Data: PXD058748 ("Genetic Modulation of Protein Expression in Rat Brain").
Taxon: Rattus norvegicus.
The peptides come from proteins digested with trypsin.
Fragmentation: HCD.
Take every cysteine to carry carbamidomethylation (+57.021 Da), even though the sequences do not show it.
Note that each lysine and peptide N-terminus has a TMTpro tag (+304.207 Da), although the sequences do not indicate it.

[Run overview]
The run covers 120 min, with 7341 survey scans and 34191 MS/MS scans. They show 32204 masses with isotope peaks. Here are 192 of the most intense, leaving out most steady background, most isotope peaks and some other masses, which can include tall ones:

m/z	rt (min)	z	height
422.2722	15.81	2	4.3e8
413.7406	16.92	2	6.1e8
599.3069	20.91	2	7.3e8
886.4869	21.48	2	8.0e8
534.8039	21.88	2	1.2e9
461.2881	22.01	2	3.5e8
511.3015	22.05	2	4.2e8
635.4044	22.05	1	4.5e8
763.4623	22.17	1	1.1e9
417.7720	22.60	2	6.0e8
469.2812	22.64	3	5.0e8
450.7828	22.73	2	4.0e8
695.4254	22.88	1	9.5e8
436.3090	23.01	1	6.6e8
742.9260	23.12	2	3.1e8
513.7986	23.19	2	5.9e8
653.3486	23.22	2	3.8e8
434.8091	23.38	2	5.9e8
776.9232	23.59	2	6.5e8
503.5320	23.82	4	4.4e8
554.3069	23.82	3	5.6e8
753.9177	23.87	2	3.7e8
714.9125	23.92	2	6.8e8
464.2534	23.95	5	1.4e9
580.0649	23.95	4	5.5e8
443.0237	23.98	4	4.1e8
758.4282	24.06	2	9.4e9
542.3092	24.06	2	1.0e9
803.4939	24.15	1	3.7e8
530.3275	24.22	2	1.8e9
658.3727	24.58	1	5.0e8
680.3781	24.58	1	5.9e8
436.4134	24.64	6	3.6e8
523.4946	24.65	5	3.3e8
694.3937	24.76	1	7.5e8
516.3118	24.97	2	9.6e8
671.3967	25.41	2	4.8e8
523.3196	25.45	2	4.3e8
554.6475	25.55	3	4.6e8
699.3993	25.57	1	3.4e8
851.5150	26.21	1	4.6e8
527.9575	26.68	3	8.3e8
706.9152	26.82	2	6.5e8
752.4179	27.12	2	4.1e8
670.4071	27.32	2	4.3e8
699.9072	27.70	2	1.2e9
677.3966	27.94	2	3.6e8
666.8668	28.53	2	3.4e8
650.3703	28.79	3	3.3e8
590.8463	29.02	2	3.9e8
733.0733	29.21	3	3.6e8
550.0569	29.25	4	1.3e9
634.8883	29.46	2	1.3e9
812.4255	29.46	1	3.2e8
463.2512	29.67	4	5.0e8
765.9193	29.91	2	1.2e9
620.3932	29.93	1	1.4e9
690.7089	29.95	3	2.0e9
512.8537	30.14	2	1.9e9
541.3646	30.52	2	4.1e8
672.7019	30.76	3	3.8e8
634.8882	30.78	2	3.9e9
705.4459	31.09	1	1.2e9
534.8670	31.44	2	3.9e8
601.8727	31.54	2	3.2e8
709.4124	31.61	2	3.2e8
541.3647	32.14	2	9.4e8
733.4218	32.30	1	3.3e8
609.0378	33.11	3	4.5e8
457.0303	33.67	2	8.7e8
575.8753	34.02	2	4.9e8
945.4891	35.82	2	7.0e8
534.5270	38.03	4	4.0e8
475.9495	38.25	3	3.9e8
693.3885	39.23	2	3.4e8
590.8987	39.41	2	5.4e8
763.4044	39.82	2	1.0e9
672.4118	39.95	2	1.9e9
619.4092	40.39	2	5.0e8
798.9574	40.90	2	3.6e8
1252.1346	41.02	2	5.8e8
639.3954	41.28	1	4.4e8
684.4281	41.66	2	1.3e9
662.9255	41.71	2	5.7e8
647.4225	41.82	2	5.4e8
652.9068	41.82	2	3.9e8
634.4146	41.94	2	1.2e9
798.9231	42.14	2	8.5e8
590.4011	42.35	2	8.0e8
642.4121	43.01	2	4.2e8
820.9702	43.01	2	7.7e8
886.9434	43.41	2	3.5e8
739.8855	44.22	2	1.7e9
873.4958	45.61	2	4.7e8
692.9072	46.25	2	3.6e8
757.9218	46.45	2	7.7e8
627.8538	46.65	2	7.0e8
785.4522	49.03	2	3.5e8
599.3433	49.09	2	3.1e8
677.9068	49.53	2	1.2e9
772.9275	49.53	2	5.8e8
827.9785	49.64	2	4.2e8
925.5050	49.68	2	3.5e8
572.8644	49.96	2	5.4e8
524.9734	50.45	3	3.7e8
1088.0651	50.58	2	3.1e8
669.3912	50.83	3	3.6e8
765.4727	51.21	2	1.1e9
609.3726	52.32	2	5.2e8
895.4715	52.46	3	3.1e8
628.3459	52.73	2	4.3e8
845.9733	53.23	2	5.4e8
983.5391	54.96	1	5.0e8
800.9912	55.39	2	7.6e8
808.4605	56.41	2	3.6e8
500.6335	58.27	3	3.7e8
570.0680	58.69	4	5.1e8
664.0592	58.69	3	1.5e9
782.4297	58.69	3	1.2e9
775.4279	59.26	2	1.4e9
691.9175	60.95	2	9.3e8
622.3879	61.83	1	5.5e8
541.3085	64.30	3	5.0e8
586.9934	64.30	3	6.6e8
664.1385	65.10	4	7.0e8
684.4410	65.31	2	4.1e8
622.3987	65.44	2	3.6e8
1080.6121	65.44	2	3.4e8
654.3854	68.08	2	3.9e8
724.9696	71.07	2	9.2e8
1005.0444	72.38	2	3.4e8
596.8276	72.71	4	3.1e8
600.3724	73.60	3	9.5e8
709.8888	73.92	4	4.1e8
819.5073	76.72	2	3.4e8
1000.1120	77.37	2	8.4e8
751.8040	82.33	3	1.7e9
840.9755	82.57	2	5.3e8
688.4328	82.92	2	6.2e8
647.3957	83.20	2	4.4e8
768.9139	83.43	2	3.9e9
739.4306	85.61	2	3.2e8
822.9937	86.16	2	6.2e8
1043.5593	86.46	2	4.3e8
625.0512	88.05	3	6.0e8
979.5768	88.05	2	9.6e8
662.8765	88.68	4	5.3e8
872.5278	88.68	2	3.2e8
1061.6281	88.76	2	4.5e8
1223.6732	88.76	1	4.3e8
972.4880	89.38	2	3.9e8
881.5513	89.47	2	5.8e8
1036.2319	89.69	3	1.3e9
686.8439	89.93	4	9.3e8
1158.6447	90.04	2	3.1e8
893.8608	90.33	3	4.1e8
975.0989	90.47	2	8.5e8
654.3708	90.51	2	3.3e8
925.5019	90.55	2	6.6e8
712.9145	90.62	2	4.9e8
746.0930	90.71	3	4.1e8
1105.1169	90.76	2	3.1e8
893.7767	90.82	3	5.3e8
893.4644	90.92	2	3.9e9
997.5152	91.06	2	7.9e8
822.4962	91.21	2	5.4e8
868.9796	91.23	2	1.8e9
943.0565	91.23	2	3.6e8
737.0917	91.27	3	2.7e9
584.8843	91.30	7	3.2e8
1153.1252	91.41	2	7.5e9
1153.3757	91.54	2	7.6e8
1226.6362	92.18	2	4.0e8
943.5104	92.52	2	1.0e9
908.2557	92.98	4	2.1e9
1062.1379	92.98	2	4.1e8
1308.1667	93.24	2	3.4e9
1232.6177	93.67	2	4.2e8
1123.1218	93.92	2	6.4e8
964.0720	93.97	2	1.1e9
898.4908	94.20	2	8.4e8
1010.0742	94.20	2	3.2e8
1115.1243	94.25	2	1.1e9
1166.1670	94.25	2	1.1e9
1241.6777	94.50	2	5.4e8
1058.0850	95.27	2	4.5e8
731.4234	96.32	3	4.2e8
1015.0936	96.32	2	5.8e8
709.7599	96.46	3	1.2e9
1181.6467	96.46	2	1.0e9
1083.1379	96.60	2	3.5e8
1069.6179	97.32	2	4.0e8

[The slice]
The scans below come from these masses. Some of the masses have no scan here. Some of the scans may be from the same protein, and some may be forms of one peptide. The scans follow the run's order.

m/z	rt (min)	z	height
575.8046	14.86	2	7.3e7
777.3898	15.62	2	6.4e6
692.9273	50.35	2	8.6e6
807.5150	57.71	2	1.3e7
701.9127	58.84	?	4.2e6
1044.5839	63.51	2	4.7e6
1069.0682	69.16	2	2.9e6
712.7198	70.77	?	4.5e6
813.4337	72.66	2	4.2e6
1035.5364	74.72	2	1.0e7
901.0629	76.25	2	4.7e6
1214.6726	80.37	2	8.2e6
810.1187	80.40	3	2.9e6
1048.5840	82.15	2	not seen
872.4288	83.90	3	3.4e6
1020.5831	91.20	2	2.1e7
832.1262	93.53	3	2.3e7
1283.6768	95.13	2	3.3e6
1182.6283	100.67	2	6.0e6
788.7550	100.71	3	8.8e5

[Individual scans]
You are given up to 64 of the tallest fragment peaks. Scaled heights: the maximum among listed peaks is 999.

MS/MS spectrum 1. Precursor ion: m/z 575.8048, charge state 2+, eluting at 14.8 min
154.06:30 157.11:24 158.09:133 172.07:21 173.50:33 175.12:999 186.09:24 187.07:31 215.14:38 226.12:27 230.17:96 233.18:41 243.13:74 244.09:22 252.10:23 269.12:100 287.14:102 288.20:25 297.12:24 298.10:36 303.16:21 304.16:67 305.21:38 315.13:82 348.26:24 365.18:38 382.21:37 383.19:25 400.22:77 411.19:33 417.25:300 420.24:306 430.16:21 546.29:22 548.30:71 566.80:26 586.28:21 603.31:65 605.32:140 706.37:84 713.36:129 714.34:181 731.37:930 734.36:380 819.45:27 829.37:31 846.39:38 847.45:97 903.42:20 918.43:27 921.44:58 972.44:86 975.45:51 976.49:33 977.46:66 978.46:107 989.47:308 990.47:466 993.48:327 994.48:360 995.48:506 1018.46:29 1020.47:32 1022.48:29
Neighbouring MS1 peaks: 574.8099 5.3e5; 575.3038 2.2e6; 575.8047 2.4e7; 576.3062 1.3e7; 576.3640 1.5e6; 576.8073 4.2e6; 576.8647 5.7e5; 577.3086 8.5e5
Putative IDs:
#1 DQGELER [99%]
Source protein: Myosin-9 (Myh9, Q62812)
Peak annotations: 157.11: y1-H2O, 158.09: y1-NH3, 175.12: y1, 186.09: internal QG, 187.07: internal GE, 215.14: internal EL-CO, 243.13: internal EL, 287.14: y2-NH3, 297.12: internal QGE-H2O, 304.16: y2, 305.21: intact tag, 315.13: internal QGE, 400.22: y3-NH3, 417.25: y3, 420.24: b1, 546.29: y4, 548.30: b2, 566.80: prec-H2O^2+, 586.28: y5-NH3, 603.31: y5, 605.32: b3, 706.37: a4, 713.36: y6-H2O, 714.34: y6-NH3, 731.37: y6, 734.36: b4, 819.45: a5, 847.45: b5, 976.49: b6

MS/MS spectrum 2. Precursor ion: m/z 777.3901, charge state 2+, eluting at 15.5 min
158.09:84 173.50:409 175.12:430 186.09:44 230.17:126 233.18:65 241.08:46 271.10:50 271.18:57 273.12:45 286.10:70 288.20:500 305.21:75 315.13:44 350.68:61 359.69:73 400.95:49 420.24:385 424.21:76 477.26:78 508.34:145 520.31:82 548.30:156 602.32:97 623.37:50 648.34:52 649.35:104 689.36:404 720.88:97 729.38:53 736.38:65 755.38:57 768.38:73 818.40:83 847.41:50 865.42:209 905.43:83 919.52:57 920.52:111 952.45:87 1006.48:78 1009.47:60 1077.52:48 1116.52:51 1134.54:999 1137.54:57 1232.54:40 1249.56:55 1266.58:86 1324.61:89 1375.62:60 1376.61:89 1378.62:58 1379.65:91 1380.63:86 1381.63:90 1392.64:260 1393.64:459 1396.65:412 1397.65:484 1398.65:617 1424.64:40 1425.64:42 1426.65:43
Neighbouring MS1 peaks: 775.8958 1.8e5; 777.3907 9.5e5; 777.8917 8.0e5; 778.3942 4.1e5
Putative IDs:
#1 DGATSESGQELR [99%]
Source protein: G-protein coupled receptor 37-like 1 (Gpr37l1, Q9QYC5)
Peak annotations: 158.09: y1-NH3, 175.12: y1, 186.09: internal GQ, 271.18: y2-NH3, 273.12: internal SGQ, 288.20: y2, 305.21: intact tag, 315.13: internal GQE, 420.24: b1, 477.26: b2, 520.31: a3, 548.30: b3, 602.32: y5, 649.35: b4, 689.36: y6, 736.38: b5, 768.38: prec-H2O^2+, 818.40: y7, 847.41: b6-H2O, 865.42: b6, 905.43: y8, 952.45: b7, 1006.48: y9, 1009.47: b8, 1077.52: y10, 1116.52: y11-H2O, 1134.54: y11, 1137.54: b9, 1249.56: b10-NH3, 1266.58: b10, 1379.65: b11

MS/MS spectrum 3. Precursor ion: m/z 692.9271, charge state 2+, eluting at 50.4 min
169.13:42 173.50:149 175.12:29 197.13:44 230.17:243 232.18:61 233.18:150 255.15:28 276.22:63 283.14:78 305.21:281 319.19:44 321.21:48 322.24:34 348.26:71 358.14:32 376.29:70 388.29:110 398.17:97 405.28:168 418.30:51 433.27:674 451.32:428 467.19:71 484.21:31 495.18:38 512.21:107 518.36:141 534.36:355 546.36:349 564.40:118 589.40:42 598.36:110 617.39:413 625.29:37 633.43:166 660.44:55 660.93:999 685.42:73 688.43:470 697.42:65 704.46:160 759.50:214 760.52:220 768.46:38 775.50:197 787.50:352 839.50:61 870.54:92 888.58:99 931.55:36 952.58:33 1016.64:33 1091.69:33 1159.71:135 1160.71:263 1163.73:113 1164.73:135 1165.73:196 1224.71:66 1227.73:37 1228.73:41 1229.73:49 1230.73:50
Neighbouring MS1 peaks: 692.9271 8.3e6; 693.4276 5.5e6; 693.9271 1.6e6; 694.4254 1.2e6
Putative IDs:
#1 QIAAVM[Oxidation]K [99%]
Source protein: Aspartate aminotransferase, cytoplasmic (Got1, P13221)
Peak annotations: 305.21: intact tag, 405.28: a1, 433.27: b1, 451.32: y1, 518.36: a2, 534.36: y2-CH4SO, 546.36: b2, 589.40: a3, 598.36: y2, 617.39: b3, 633.43: y3-CH4SO, 660.44: a4, 660.93: prec-CH4SO^2+, 688.43: b4, 697.42: y3, 704.46: y4-CH4SO, 759.50: a5, 768.46: y4, 775.50: y5-CH4SO, 787.50: b5, 839.50: y5, 870.54: b6-CH4SO, 888.58: y6-CH4SO, 952.58: y6

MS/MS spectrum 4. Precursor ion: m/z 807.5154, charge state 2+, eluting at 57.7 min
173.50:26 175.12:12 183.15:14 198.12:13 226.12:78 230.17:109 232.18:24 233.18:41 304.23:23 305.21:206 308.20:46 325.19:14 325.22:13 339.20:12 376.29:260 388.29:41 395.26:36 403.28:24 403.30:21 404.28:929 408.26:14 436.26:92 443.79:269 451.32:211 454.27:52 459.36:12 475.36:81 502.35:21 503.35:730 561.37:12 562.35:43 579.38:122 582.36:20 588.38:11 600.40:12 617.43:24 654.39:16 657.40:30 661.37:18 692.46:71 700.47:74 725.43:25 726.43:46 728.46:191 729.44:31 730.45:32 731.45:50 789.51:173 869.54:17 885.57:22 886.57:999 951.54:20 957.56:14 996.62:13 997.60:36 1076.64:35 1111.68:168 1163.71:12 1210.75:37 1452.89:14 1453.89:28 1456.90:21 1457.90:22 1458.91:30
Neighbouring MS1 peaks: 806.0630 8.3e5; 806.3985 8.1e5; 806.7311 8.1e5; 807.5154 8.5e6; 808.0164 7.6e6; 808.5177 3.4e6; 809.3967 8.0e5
Putative IDs:
#1 VVPQPPLQK [99%]
Source protein: SEC24 homolog B, COPII coat complex component (Sec24b, A0ABK0LR69)
Peak annotations: 198.12: internal PQ-CO, 226.12: internal PQ, 305.21: intact tag, 308.20: internal PPL, 325.19: internal VPQ, 339.20: internal PLQ, 376.29: a1, 395.26: y4^2+, 404.28: b1, 436.26: internal QPPL, 443.79: y5^2+, 451.32: y1, 475.36: a2, 503.35: b2, 561.37: y2-H2O, 562.35: y2-NH3, 579.38: y2, 600.40: b3, 661.37: internal PQPPLQ, 692.46: y3, 700.47: a4, 728.46: b4, 789.51: y4, 869.54: y5-NH3, 886.57: y5, 997.60: y6-NH3, 1111.68: y7, 1163.71: b8, 1210.75: y8

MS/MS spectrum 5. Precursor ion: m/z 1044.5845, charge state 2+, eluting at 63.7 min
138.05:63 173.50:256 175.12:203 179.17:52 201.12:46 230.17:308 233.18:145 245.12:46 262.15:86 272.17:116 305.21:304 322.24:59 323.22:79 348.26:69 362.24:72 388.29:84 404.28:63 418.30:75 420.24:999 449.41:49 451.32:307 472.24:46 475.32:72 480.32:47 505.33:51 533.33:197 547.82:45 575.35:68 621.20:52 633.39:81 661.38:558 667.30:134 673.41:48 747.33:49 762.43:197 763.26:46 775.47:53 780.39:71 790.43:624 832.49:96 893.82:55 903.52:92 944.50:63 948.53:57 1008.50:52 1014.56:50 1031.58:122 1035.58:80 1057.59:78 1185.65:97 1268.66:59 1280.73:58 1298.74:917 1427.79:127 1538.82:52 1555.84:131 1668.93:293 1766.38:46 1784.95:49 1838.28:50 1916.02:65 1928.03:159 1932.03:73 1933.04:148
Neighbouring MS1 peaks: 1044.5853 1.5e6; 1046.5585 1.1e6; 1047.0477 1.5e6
Putative IDs:
#1 DIQEPGLQAGTVTVISR [99%]
Source protein: Nectin cell adhesion molecule 2 (Nectin2, Q5FVC5)
Peak annotations: 175.12: y1, 201.12: internal TV, 245.12: y2-NH3, 262.15: y2, 305.21: intact tag, 420.24: b1, 505.33: a2, 533.33: b2, 575.35: y5, 633.39: a3, 661.38: b3, 762.43: a4, 775.47: y7, 790.43: b4, 832.49: y8, 903.52: y9, 944.50: b6, 1014.56: y10-NH3, 1031.58: y10, 1035.58: prec-H2O^2+, 1057.59: b7, 1185.65: b8, 1280.73: y13-H2O, 1298.74: y13, 1427.79: y14, 1538.82: y15-NH3, 1555.84: y15, 1668.93: y16

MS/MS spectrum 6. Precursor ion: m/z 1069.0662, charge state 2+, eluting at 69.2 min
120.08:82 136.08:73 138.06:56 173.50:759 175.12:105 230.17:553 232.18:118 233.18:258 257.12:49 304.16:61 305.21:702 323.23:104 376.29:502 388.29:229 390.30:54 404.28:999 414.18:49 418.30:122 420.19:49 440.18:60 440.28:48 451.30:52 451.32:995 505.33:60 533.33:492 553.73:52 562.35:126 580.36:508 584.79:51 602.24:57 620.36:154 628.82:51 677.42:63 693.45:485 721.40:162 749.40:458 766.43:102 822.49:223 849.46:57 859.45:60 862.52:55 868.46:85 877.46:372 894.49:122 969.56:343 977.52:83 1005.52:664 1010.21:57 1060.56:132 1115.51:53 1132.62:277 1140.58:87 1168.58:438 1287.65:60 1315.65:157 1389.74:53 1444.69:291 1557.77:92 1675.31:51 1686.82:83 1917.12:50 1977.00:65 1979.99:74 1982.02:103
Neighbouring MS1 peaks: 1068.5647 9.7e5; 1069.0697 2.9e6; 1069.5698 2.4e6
Putative IDs:
#1 VESEQQYFEIEK [99%]
Source protein: Nucleoprotein TPR (Tpr, F1MA98)
Peak annotations: 120.08: F immonium, 136.08: Y immonium, 257.12: internal QQ, 305.21: intact tag, 376.29: a1, 404.28: b1, 420.19: internal QQY, 440.18: internal YFE, 451.32: y1, 505.33: a2, 533.33: b2, 562.35: y2-H2O, 580.36: y2, 620.36: b3, 693.45: y3, 721.40: a4, 749.40: b4, 822.49: y4, 849.46: a5, 859.45: b5-H2O, 877.46: b5, 969.56: y5, 977.52: a6, 1005.52: b6, 1060.56: prec-NH3^2+, 1132.62: y6, 1140.58: a7, 1168.58: b7, 1287.65: a8, 1315.65: b8, 1444.69: b9, 1557.77: b10, 1686.82: b11

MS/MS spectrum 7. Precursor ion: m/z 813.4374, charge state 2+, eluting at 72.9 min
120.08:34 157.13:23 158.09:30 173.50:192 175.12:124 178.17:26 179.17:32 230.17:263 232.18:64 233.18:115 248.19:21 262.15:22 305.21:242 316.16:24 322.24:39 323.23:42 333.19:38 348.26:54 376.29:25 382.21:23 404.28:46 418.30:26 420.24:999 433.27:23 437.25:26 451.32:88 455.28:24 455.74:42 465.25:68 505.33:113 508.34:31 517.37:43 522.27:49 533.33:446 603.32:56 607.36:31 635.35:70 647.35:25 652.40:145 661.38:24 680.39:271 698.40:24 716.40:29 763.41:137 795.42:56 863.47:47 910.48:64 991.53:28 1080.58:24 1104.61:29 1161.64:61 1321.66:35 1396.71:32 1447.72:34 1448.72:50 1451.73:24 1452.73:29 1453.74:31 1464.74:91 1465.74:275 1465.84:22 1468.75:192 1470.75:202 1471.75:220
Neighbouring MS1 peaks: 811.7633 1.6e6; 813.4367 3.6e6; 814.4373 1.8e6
Putative IDs:
#1 CGLQFLGNVASR [99%]
Source protein: Ataxin-10 (Atxn10, Q9ER24)
Peak annotations: 120.08: F immonium, 158.09: y1-NH3, 175.12: y1, 262.15: y2, 305.21: intact tag, 316.16: y3-NH3, 333.19: y3, 437.25: a1, 465.25: b1, 522.27: b2, 603.32: y6, 607.36: a3, 635.35: b3, 716.40: y7, 763.41: b4, 863.47: y8, 910.48: b5, 991.53: y9, 1080.58: b7, 1104.61: y10, 1161.64: y11

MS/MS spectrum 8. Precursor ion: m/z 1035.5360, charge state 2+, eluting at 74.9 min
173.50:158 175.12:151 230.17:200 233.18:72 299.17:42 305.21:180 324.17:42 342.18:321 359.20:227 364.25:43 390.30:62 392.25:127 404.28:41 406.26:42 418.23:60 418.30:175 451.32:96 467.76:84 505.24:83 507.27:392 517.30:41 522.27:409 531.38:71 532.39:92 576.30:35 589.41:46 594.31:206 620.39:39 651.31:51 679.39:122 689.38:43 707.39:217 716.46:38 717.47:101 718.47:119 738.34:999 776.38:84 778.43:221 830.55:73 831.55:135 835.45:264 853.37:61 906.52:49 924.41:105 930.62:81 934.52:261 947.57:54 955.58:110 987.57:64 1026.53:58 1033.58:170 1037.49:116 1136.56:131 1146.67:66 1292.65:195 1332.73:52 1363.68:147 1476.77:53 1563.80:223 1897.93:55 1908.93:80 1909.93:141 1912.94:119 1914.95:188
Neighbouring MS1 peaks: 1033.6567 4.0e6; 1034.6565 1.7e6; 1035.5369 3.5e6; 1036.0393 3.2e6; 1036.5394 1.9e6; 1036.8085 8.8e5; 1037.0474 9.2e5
Putative IDs:
#1 SDSLAGVVIADSEYPSR [99%]
Source protein: Synaptobrevin homolog YKT6 (Ykt6, Q5EGY4)
Peak annotations: 175.12: y1, 305.21: intact tag, 342.18: y3-NH3, 359.20: y3, 364.25: a1, 392.25: b1, 505.24: y4-NH3, 507.27: b2, 522.27: y4, 576.30: b3-H2O, 594.31: b3, 651.31: y5, 679.39: a4, 689.38: b4-H2O, 707.39: b4, 738.34: y6, 778.43: b5, 835.45: b6, 853.37: y7, 906.52: a7, 924.41: y8, 934.52: b7, 1026.53: prec-H2O^2+, 1033.58: b8, 1037.49: y9, 1136.56: y10, 1146.67: b9, 1292.65: y12, 1332.73: b11, 1363.68: y13, 1476.77: y14, 1563.80: y15

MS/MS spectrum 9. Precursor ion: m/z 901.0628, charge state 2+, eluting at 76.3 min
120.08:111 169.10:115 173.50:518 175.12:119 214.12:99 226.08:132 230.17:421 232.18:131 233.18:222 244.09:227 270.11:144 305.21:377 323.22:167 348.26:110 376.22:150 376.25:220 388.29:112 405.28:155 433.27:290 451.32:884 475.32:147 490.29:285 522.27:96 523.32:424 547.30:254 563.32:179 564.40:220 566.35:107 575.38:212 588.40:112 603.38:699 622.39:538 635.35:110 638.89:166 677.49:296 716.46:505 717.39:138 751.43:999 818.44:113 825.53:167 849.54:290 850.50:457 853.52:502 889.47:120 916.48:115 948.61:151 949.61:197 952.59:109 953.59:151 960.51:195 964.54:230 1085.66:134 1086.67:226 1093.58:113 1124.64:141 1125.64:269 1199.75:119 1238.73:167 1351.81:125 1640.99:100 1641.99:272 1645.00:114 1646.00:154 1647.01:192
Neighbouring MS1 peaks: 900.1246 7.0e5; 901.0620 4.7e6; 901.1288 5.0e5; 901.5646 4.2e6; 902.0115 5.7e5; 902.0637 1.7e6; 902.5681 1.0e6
Putative IDs:
#1 QGLLHVGDIIK [99%]
Source protein: MAGUK p55 subfamily member 2 (Mpp2, D3ZAA9)
Peak annotations: 305.21: intact tag, 405.28: a1, 433.27: b1, 451.32: y1, 490.29: b2, 564.40: y2, 575.38: a3, 603.38: b3, 677.49: y3, 716.46: b4, 825.53: a5, 849.54: y5, 853.52: b5, 948.61: y6, 952.59: b6, 1085.66: y7, 1124.64: b8

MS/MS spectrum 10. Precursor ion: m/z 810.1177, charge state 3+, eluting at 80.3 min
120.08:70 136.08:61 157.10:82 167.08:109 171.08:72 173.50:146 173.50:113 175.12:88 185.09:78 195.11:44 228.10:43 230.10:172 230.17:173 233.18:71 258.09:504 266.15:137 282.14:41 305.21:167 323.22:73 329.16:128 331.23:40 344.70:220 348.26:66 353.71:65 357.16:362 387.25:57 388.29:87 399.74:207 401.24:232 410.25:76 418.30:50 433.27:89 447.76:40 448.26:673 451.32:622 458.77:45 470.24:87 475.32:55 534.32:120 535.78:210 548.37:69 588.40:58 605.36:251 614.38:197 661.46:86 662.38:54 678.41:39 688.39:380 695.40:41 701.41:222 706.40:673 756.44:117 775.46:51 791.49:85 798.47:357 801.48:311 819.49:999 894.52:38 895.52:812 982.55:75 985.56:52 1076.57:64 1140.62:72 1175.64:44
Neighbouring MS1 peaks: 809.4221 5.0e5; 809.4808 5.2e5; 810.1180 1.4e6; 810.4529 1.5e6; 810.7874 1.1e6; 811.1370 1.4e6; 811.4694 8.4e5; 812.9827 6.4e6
Putative IDs:
#1 GATATLPCVLGTSPPSYK [99%]
Source protein: Hyaluronan and proteoglycan link protein 2 (Hapln2, Q9ESM2)
Peak annotations: 136.08: Y immonium, 157.10: internal SP-CO, 167.08: internal SP-H2O, 185.09: internal SP, 195.11: internal PP, 230.10: internal PC-CO, 258.09: internal PC, 282.14: internal SPP, 305.21: intact tag, 357.16: internal PCV, 399.74: y4^2+, 433.27: b2, 448.26: y5^2+, 451.32: y1, 470.24: internal LPCV, 534.32: b3, 605.36: b4, 614.38: y2, 678.41: a5, 688.39: b5-H2O, 701.41: y3, 706.40: b5, 791.49: a6, 798.47: y4, 801.48: b6-H2O, 819.49: b6, 895.52: y5, 982.55: y6, 1076.57: b8, 1140.62: y8, 1175.64: b9

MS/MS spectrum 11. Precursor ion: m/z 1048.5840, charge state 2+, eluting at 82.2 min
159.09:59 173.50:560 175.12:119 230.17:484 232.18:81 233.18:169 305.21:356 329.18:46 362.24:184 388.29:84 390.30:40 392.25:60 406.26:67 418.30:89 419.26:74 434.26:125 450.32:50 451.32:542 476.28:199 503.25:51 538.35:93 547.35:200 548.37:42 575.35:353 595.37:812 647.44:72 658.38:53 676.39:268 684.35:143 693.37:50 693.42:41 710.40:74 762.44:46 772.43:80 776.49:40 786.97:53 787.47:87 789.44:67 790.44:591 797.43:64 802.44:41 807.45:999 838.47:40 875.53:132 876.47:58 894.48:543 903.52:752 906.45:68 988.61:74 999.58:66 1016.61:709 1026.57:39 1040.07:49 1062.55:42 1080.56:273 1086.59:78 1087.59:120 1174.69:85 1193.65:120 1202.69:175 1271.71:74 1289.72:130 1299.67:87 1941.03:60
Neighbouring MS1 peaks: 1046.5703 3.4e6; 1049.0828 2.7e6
Putative IDs:
#1 GGGVTNLLWSPDGSK [99%]
Source protein: Aladin WD repeat nucleoporin (Aaas, A0ABK0LBY3)
Peak annotations: 159.09: W immonium, 305.21: intact tag, 329.18: internal TNL, 362.24: b1, 419.26: b2, 451.32: y1, 476.28: b3, 538.35: y2, 547.35: a4, 575.35: b4, 595.37: y3, 658.38: b5-H2O, 676.39: b5, 693.37: y4-NH3, 710.40: y4, 762.44: a6, 772.43: b6-H2O, 789.44: y5-H2O, 790.44: b6, 807.45: y5, 875.53: a7, 876.47: y6-H2O, 894.48: y6, 903.52: b7, 988.61: a8, 999.58: b8-NH3, 1016.61: b8, 1040.07: prec-NH3^2+, 1062.55: y7-H2O, 1080.56: y7, 1174.69: a9, 1193.65: y8, 1202.69: b9, 1271.71: b10-H2O, 1289.72: b10

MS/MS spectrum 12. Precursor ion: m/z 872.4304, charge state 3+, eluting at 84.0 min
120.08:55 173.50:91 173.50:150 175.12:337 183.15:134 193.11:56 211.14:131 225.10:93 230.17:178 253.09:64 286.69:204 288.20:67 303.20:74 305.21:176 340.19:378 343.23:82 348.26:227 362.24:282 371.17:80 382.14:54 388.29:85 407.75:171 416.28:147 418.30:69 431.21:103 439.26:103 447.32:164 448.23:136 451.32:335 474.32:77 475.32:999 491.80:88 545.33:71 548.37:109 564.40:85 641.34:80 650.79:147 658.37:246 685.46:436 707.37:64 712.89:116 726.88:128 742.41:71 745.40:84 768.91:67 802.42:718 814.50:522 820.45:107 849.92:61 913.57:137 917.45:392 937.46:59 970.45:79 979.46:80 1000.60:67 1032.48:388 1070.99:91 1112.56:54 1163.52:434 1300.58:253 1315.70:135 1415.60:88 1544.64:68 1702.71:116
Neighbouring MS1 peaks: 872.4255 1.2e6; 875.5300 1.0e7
Putative IDs:
#1 GLPLEVSAEDHMDDGSPICLR [99%]
Source protein: 5-oxoprolinase (Oplah, P97608)
Peak annotations: 175.12: y1, 183.15: internal LP-CO, 211.14: internal LP, 225.10: internal DH-CO, 253.09: internal DH, 288.20: y2, 305.21: intact tag, 340.19: internal PLE, 362.24: b1, 371.17: internal PIC, 382.14: internal EDH, 431.21: y3-NH3, 439.26: internal PLEV, 447.32: a2, 448.23: y3, 475.32: b2, 641.34: y5-NH3, 650.79: y11^2+, 658.37: y5, 685.46: b4, 726.88: b11^2+, 745.40: y6, 802.42: y7, 814.50: b5, 849.92: b13^2+, 913.57: b6, 917.45: y8, 970.45: b16-H2O^2+, 979.46: b16^2+, 1000.60: b7, 1032.48: y9, 1070.99: y19^2+, 1163.52: y10, 1300.58: y11, 1315.70: b10, 1415.60: y12, 1544.64: y13, 1702.71: y15

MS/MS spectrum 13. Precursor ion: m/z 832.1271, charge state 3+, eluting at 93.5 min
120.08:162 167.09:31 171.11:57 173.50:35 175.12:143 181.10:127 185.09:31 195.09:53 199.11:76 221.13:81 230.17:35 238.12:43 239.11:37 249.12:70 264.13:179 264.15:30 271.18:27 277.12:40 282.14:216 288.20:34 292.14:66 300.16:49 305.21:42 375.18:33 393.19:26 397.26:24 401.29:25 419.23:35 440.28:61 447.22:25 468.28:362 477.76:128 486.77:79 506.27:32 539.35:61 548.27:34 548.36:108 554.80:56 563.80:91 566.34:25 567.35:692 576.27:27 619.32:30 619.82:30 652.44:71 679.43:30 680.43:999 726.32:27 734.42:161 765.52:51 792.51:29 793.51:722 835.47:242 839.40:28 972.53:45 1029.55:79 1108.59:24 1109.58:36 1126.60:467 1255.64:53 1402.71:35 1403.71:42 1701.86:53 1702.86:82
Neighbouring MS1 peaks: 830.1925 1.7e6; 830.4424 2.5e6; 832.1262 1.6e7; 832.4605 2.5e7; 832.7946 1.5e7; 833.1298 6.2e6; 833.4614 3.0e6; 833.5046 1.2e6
Putative IDs:
#1 YVIIPTTFEPGHTGEFLLR [99%]
Source protein: Calpain-5 (Capn5, G3V7U6)
Peak annotations: 120.08: F immonium, 167.09: internal GH-CO, 171.11: internal PT-CO, 175.12: y1, 181.10: internal PT-H2O, 195.09: internal GH, 199.11: internal PT, 221.13: internal TF-CO, 239.11: internal HT, 249.12: internal TF, 271.18: y2-NH3, 277.12: internal FE, 282.14: internal PTT-H2O, 288.20: y2, 292.14: internal PGH, 300.16: internal PTT, 305.21: intact tag, 393.19: internal PGHT, 401.29: y3, 440.28: a1, 447.22: internal PTTF, 468.28: b1, 477.76: y8-H2O^2+, 486.77: y8^2+, 506.27: y9-H2O^2+, 539.35: a2, 548.36: y4, 554.80: y10-H2O^2+, 563.80: y10^2+, 567.35: b2, 576.27: internal PTTFE, 619.32: y11-H2O^2+, 619.82: y11-H2O^2+ M+1, 652.44: a3, 680.43: b3, 734.42: y6, 765.52: a4, 793.51: b4, 835.47: y7, 972.53: y8, 1029.55: y9, 1108.59: y10-H2O, 1109.58: y10-NH3, 1126.60: y10, 1255.64: y11, 1402.71: y12, 1403.71: y12 M+1, 1701.86: y15, 1702.86: y15 M+1

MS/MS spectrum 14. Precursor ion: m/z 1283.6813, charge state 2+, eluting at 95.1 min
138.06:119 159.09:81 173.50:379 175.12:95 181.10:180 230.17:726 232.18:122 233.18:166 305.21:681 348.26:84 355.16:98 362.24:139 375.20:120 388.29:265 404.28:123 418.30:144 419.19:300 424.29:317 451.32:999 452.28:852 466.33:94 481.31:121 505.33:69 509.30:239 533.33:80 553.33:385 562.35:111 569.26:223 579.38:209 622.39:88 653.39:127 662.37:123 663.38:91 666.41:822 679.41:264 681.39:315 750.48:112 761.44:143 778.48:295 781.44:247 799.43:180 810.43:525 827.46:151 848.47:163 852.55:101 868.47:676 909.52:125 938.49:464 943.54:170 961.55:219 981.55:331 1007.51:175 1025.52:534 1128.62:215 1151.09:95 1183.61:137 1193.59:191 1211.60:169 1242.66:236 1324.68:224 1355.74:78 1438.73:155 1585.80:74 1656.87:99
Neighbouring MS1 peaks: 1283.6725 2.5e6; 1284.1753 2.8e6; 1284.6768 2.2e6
Putative IDs:
#1 FTQEQSWLNFISDSQK [90%]
Source protein: Ectonucleoside triphosphate diphosphohydrolase 1 (Entpd1, P97687)
Peak annotations: 159.09: W immonium, 305.21: intact tag, 375.20: internal LNF, 424.29: a1, 451.32: y1, 452.28: b1, 553.33: b2, 562.35: y2-NH3, 579.38: y2, 653.39: a3, 663.38: b3-H2O, 666.41: y3, 681.39: b3, 781.44: y4, 810.43: b4, 868.47: y5, 938.49: b5, 981.55: y6, 1007.51: y14^2+, 1025.52: b6, 1128.62: y7, 1183.61: a7, 1193.59: b7-H2O, 1211.60: b7, 1242.66: y8, 1324.68: b8, 1355.74: y9, 1438.73: b9, 1585.80: b10

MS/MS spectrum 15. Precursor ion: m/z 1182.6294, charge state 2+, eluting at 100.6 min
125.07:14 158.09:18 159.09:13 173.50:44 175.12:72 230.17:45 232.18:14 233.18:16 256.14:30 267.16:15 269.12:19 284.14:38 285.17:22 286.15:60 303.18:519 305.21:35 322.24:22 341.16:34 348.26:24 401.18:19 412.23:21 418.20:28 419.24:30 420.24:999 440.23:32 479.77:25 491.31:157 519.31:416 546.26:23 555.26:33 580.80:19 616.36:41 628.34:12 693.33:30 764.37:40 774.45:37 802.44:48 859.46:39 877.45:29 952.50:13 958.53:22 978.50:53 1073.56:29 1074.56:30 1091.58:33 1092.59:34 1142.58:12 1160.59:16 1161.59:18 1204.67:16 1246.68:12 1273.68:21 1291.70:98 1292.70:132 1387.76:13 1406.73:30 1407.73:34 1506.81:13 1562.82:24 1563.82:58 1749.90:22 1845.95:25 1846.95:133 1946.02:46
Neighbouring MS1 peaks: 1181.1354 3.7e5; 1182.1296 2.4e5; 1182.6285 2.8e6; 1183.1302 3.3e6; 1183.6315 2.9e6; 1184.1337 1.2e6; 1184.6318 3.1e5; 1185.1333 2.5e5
Putative IDs:
#1 DVPWGVDSLITLAFQDQR [99%]
Source protein: Fascin (Fscn1, P85845)
Peak annotations: 158.09: y1-NH3, 159.09: W immonium, 175.12: y1, 256.14: internal PW-CO, 284.14: internal PW, 285.17: y2-H2O, 286.15: y2-NH3, 303.18: y2, 305.21: intact tag, 341.16: internal PWG, 401.18: y3-NH3, 418.20: y3, 420.24: b1, 440.23: internal VPWG, 491.31: a2, 519.31: b2, 546.26: y4, 555.26: internal PWGVD, 616.36: b3, 693.33: y5, 764.37: y6, 774.45: a4, 802.44: b4, 859.46: b5, 877.45: y7, 958.53: b6, 978.50: y8, 1073.56: b7, 1074.56: y9-NH3, 1091.58: y9, 1092.59: y9 M+1, 1142.58: b8-H2O, 1160.59: b8, 1161.59: b8 M+1, 1204.67: y10, 1273.68: b9, 1291.70: y11, 1292.70: y11 M+1, 1406.73: y12, 1407.73: y12 M+1, 1562.82: y14, 1845.95: y16

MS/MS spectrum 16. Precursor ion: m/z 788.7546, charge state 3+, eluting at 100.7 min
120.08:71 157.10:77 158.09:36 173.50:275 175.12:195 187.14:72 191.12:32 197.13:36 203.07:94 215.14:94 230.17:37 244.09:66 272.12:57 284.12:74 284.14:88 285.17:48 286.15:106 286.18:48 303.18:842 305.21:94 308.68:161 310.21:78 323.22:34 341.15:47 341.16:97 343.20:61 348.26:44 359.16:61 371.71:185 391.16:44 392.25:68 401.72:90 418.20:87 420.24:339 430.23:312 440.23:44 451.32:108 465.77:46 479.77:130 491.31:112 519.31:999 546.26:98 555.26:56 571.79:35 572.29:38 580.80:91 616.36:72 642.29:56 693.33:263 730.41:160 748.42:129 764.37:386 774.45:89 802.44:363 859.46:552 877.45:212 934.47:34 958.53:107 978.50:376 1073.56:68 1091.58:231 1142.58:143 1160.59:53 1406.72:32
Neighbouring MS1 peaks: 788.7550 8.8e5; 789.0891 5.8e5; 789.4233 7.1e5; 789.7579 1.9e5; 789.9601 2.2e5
The same neutral mass as scan 15, at another charge and at about the same time. Shared peaks include scan 15's y3, y4, y5, y6, y7, y8, y9 and y12.
Putative IDs:
#1 DVPWGVDSLITLAFQDQR [99%]
Source protein: Fascin (Fscn1, P85845)
Peak annotations: 120.08: F immonium, 157.10: internal GV, 158.09: y1-NH3, 175.12: y1, 187.14: internal IT-CO, 197.13: internal VP, 203.07: internal DS, 215.14: internal IT, 244.09: internal QD, 272.12: internal GVD, 284.14: internal PW, 285.17: y2-H2O, 286.15: y2-NH3, 286.18: internal TLA, 303.18: y2, 305.21: intact tag, 341.16: internal PWG, 359.16: internal GVDS, 391.16: internal FQD, 392.25: a1, 418.20: y3, 420.24: b1, 440.23: internal VPWG, 491.31: a2, 519.31: b2, 546.26: y4, 555.26: internal PWGVD, 616.36: b3, 642.29: internal PWGVDS, 693.33: y5, 764.37: y6, 774.45: a4, 802.44: b4, 859.46: b5, 877.45: y7, 958.53: b6, 978.50: y8, 1073.56: b7, 1091.58: y9, 1142.58: b8-H2O, 1160.59: b8, 1406.72: y12

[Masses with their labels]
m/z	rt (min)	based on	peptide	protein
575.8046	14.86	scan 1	DQGELER	Myh9
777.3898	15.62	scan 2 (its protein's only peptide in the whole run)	DGATSESGQELR	Gpr37l1 (rests on one peptide)
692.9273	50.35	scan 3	QIAAVM[Oxidation]K	Got1
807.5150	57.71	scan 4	VVPQPPLQK	Sec24b
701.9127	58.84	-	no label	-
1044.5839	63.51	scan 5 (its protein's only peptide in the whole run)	DIQEPGLQAGTVTVISR	Nectin2 (rests on one peptide)
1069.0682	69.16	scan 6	VESEQQYFEIEK	Tpr
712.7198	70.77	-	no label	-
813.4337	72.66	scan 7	CGLQFLGNVASR	Atxn10
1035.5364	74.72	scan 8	SDSLAGVVIADSEYPSR	Ykt6
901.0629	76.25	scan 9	QGLLHVGDIIK	Mpp2
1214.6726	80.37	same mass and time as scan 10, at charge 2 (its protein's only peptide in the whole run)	GATATLPCVLGTSPPSYK	Hapln2 (rests on one peptide)
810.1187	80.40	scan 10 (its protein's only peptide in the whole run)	GATATLPCVLGTSPPSYK	Hapln2 (rests on one peptide)
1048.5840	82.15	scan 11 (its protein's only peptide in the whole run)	GGGVTNLLWSPDGSK	Aaas (rests on one peptide)
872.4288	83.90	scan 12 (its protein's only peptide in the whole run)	GLPLEVSAEDHMDDGSPICLR	Oplah (rests on one peptide)
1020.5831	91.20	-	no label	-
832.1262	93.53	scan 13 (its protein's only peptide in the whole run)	YVIIPTTFEPGHTGEFLLR	Capn5 (rests on one peptide)
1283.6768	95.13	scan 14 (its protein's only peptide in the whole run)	FTQEQSWLNFISDSQK	Entpd1 (rests on one peptide)
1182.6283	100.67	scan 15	DVPWGVDSLITLAFQDQR	Fscn1
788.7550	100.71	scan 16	DVPWGVDSLITLAFQDQR	Fscn1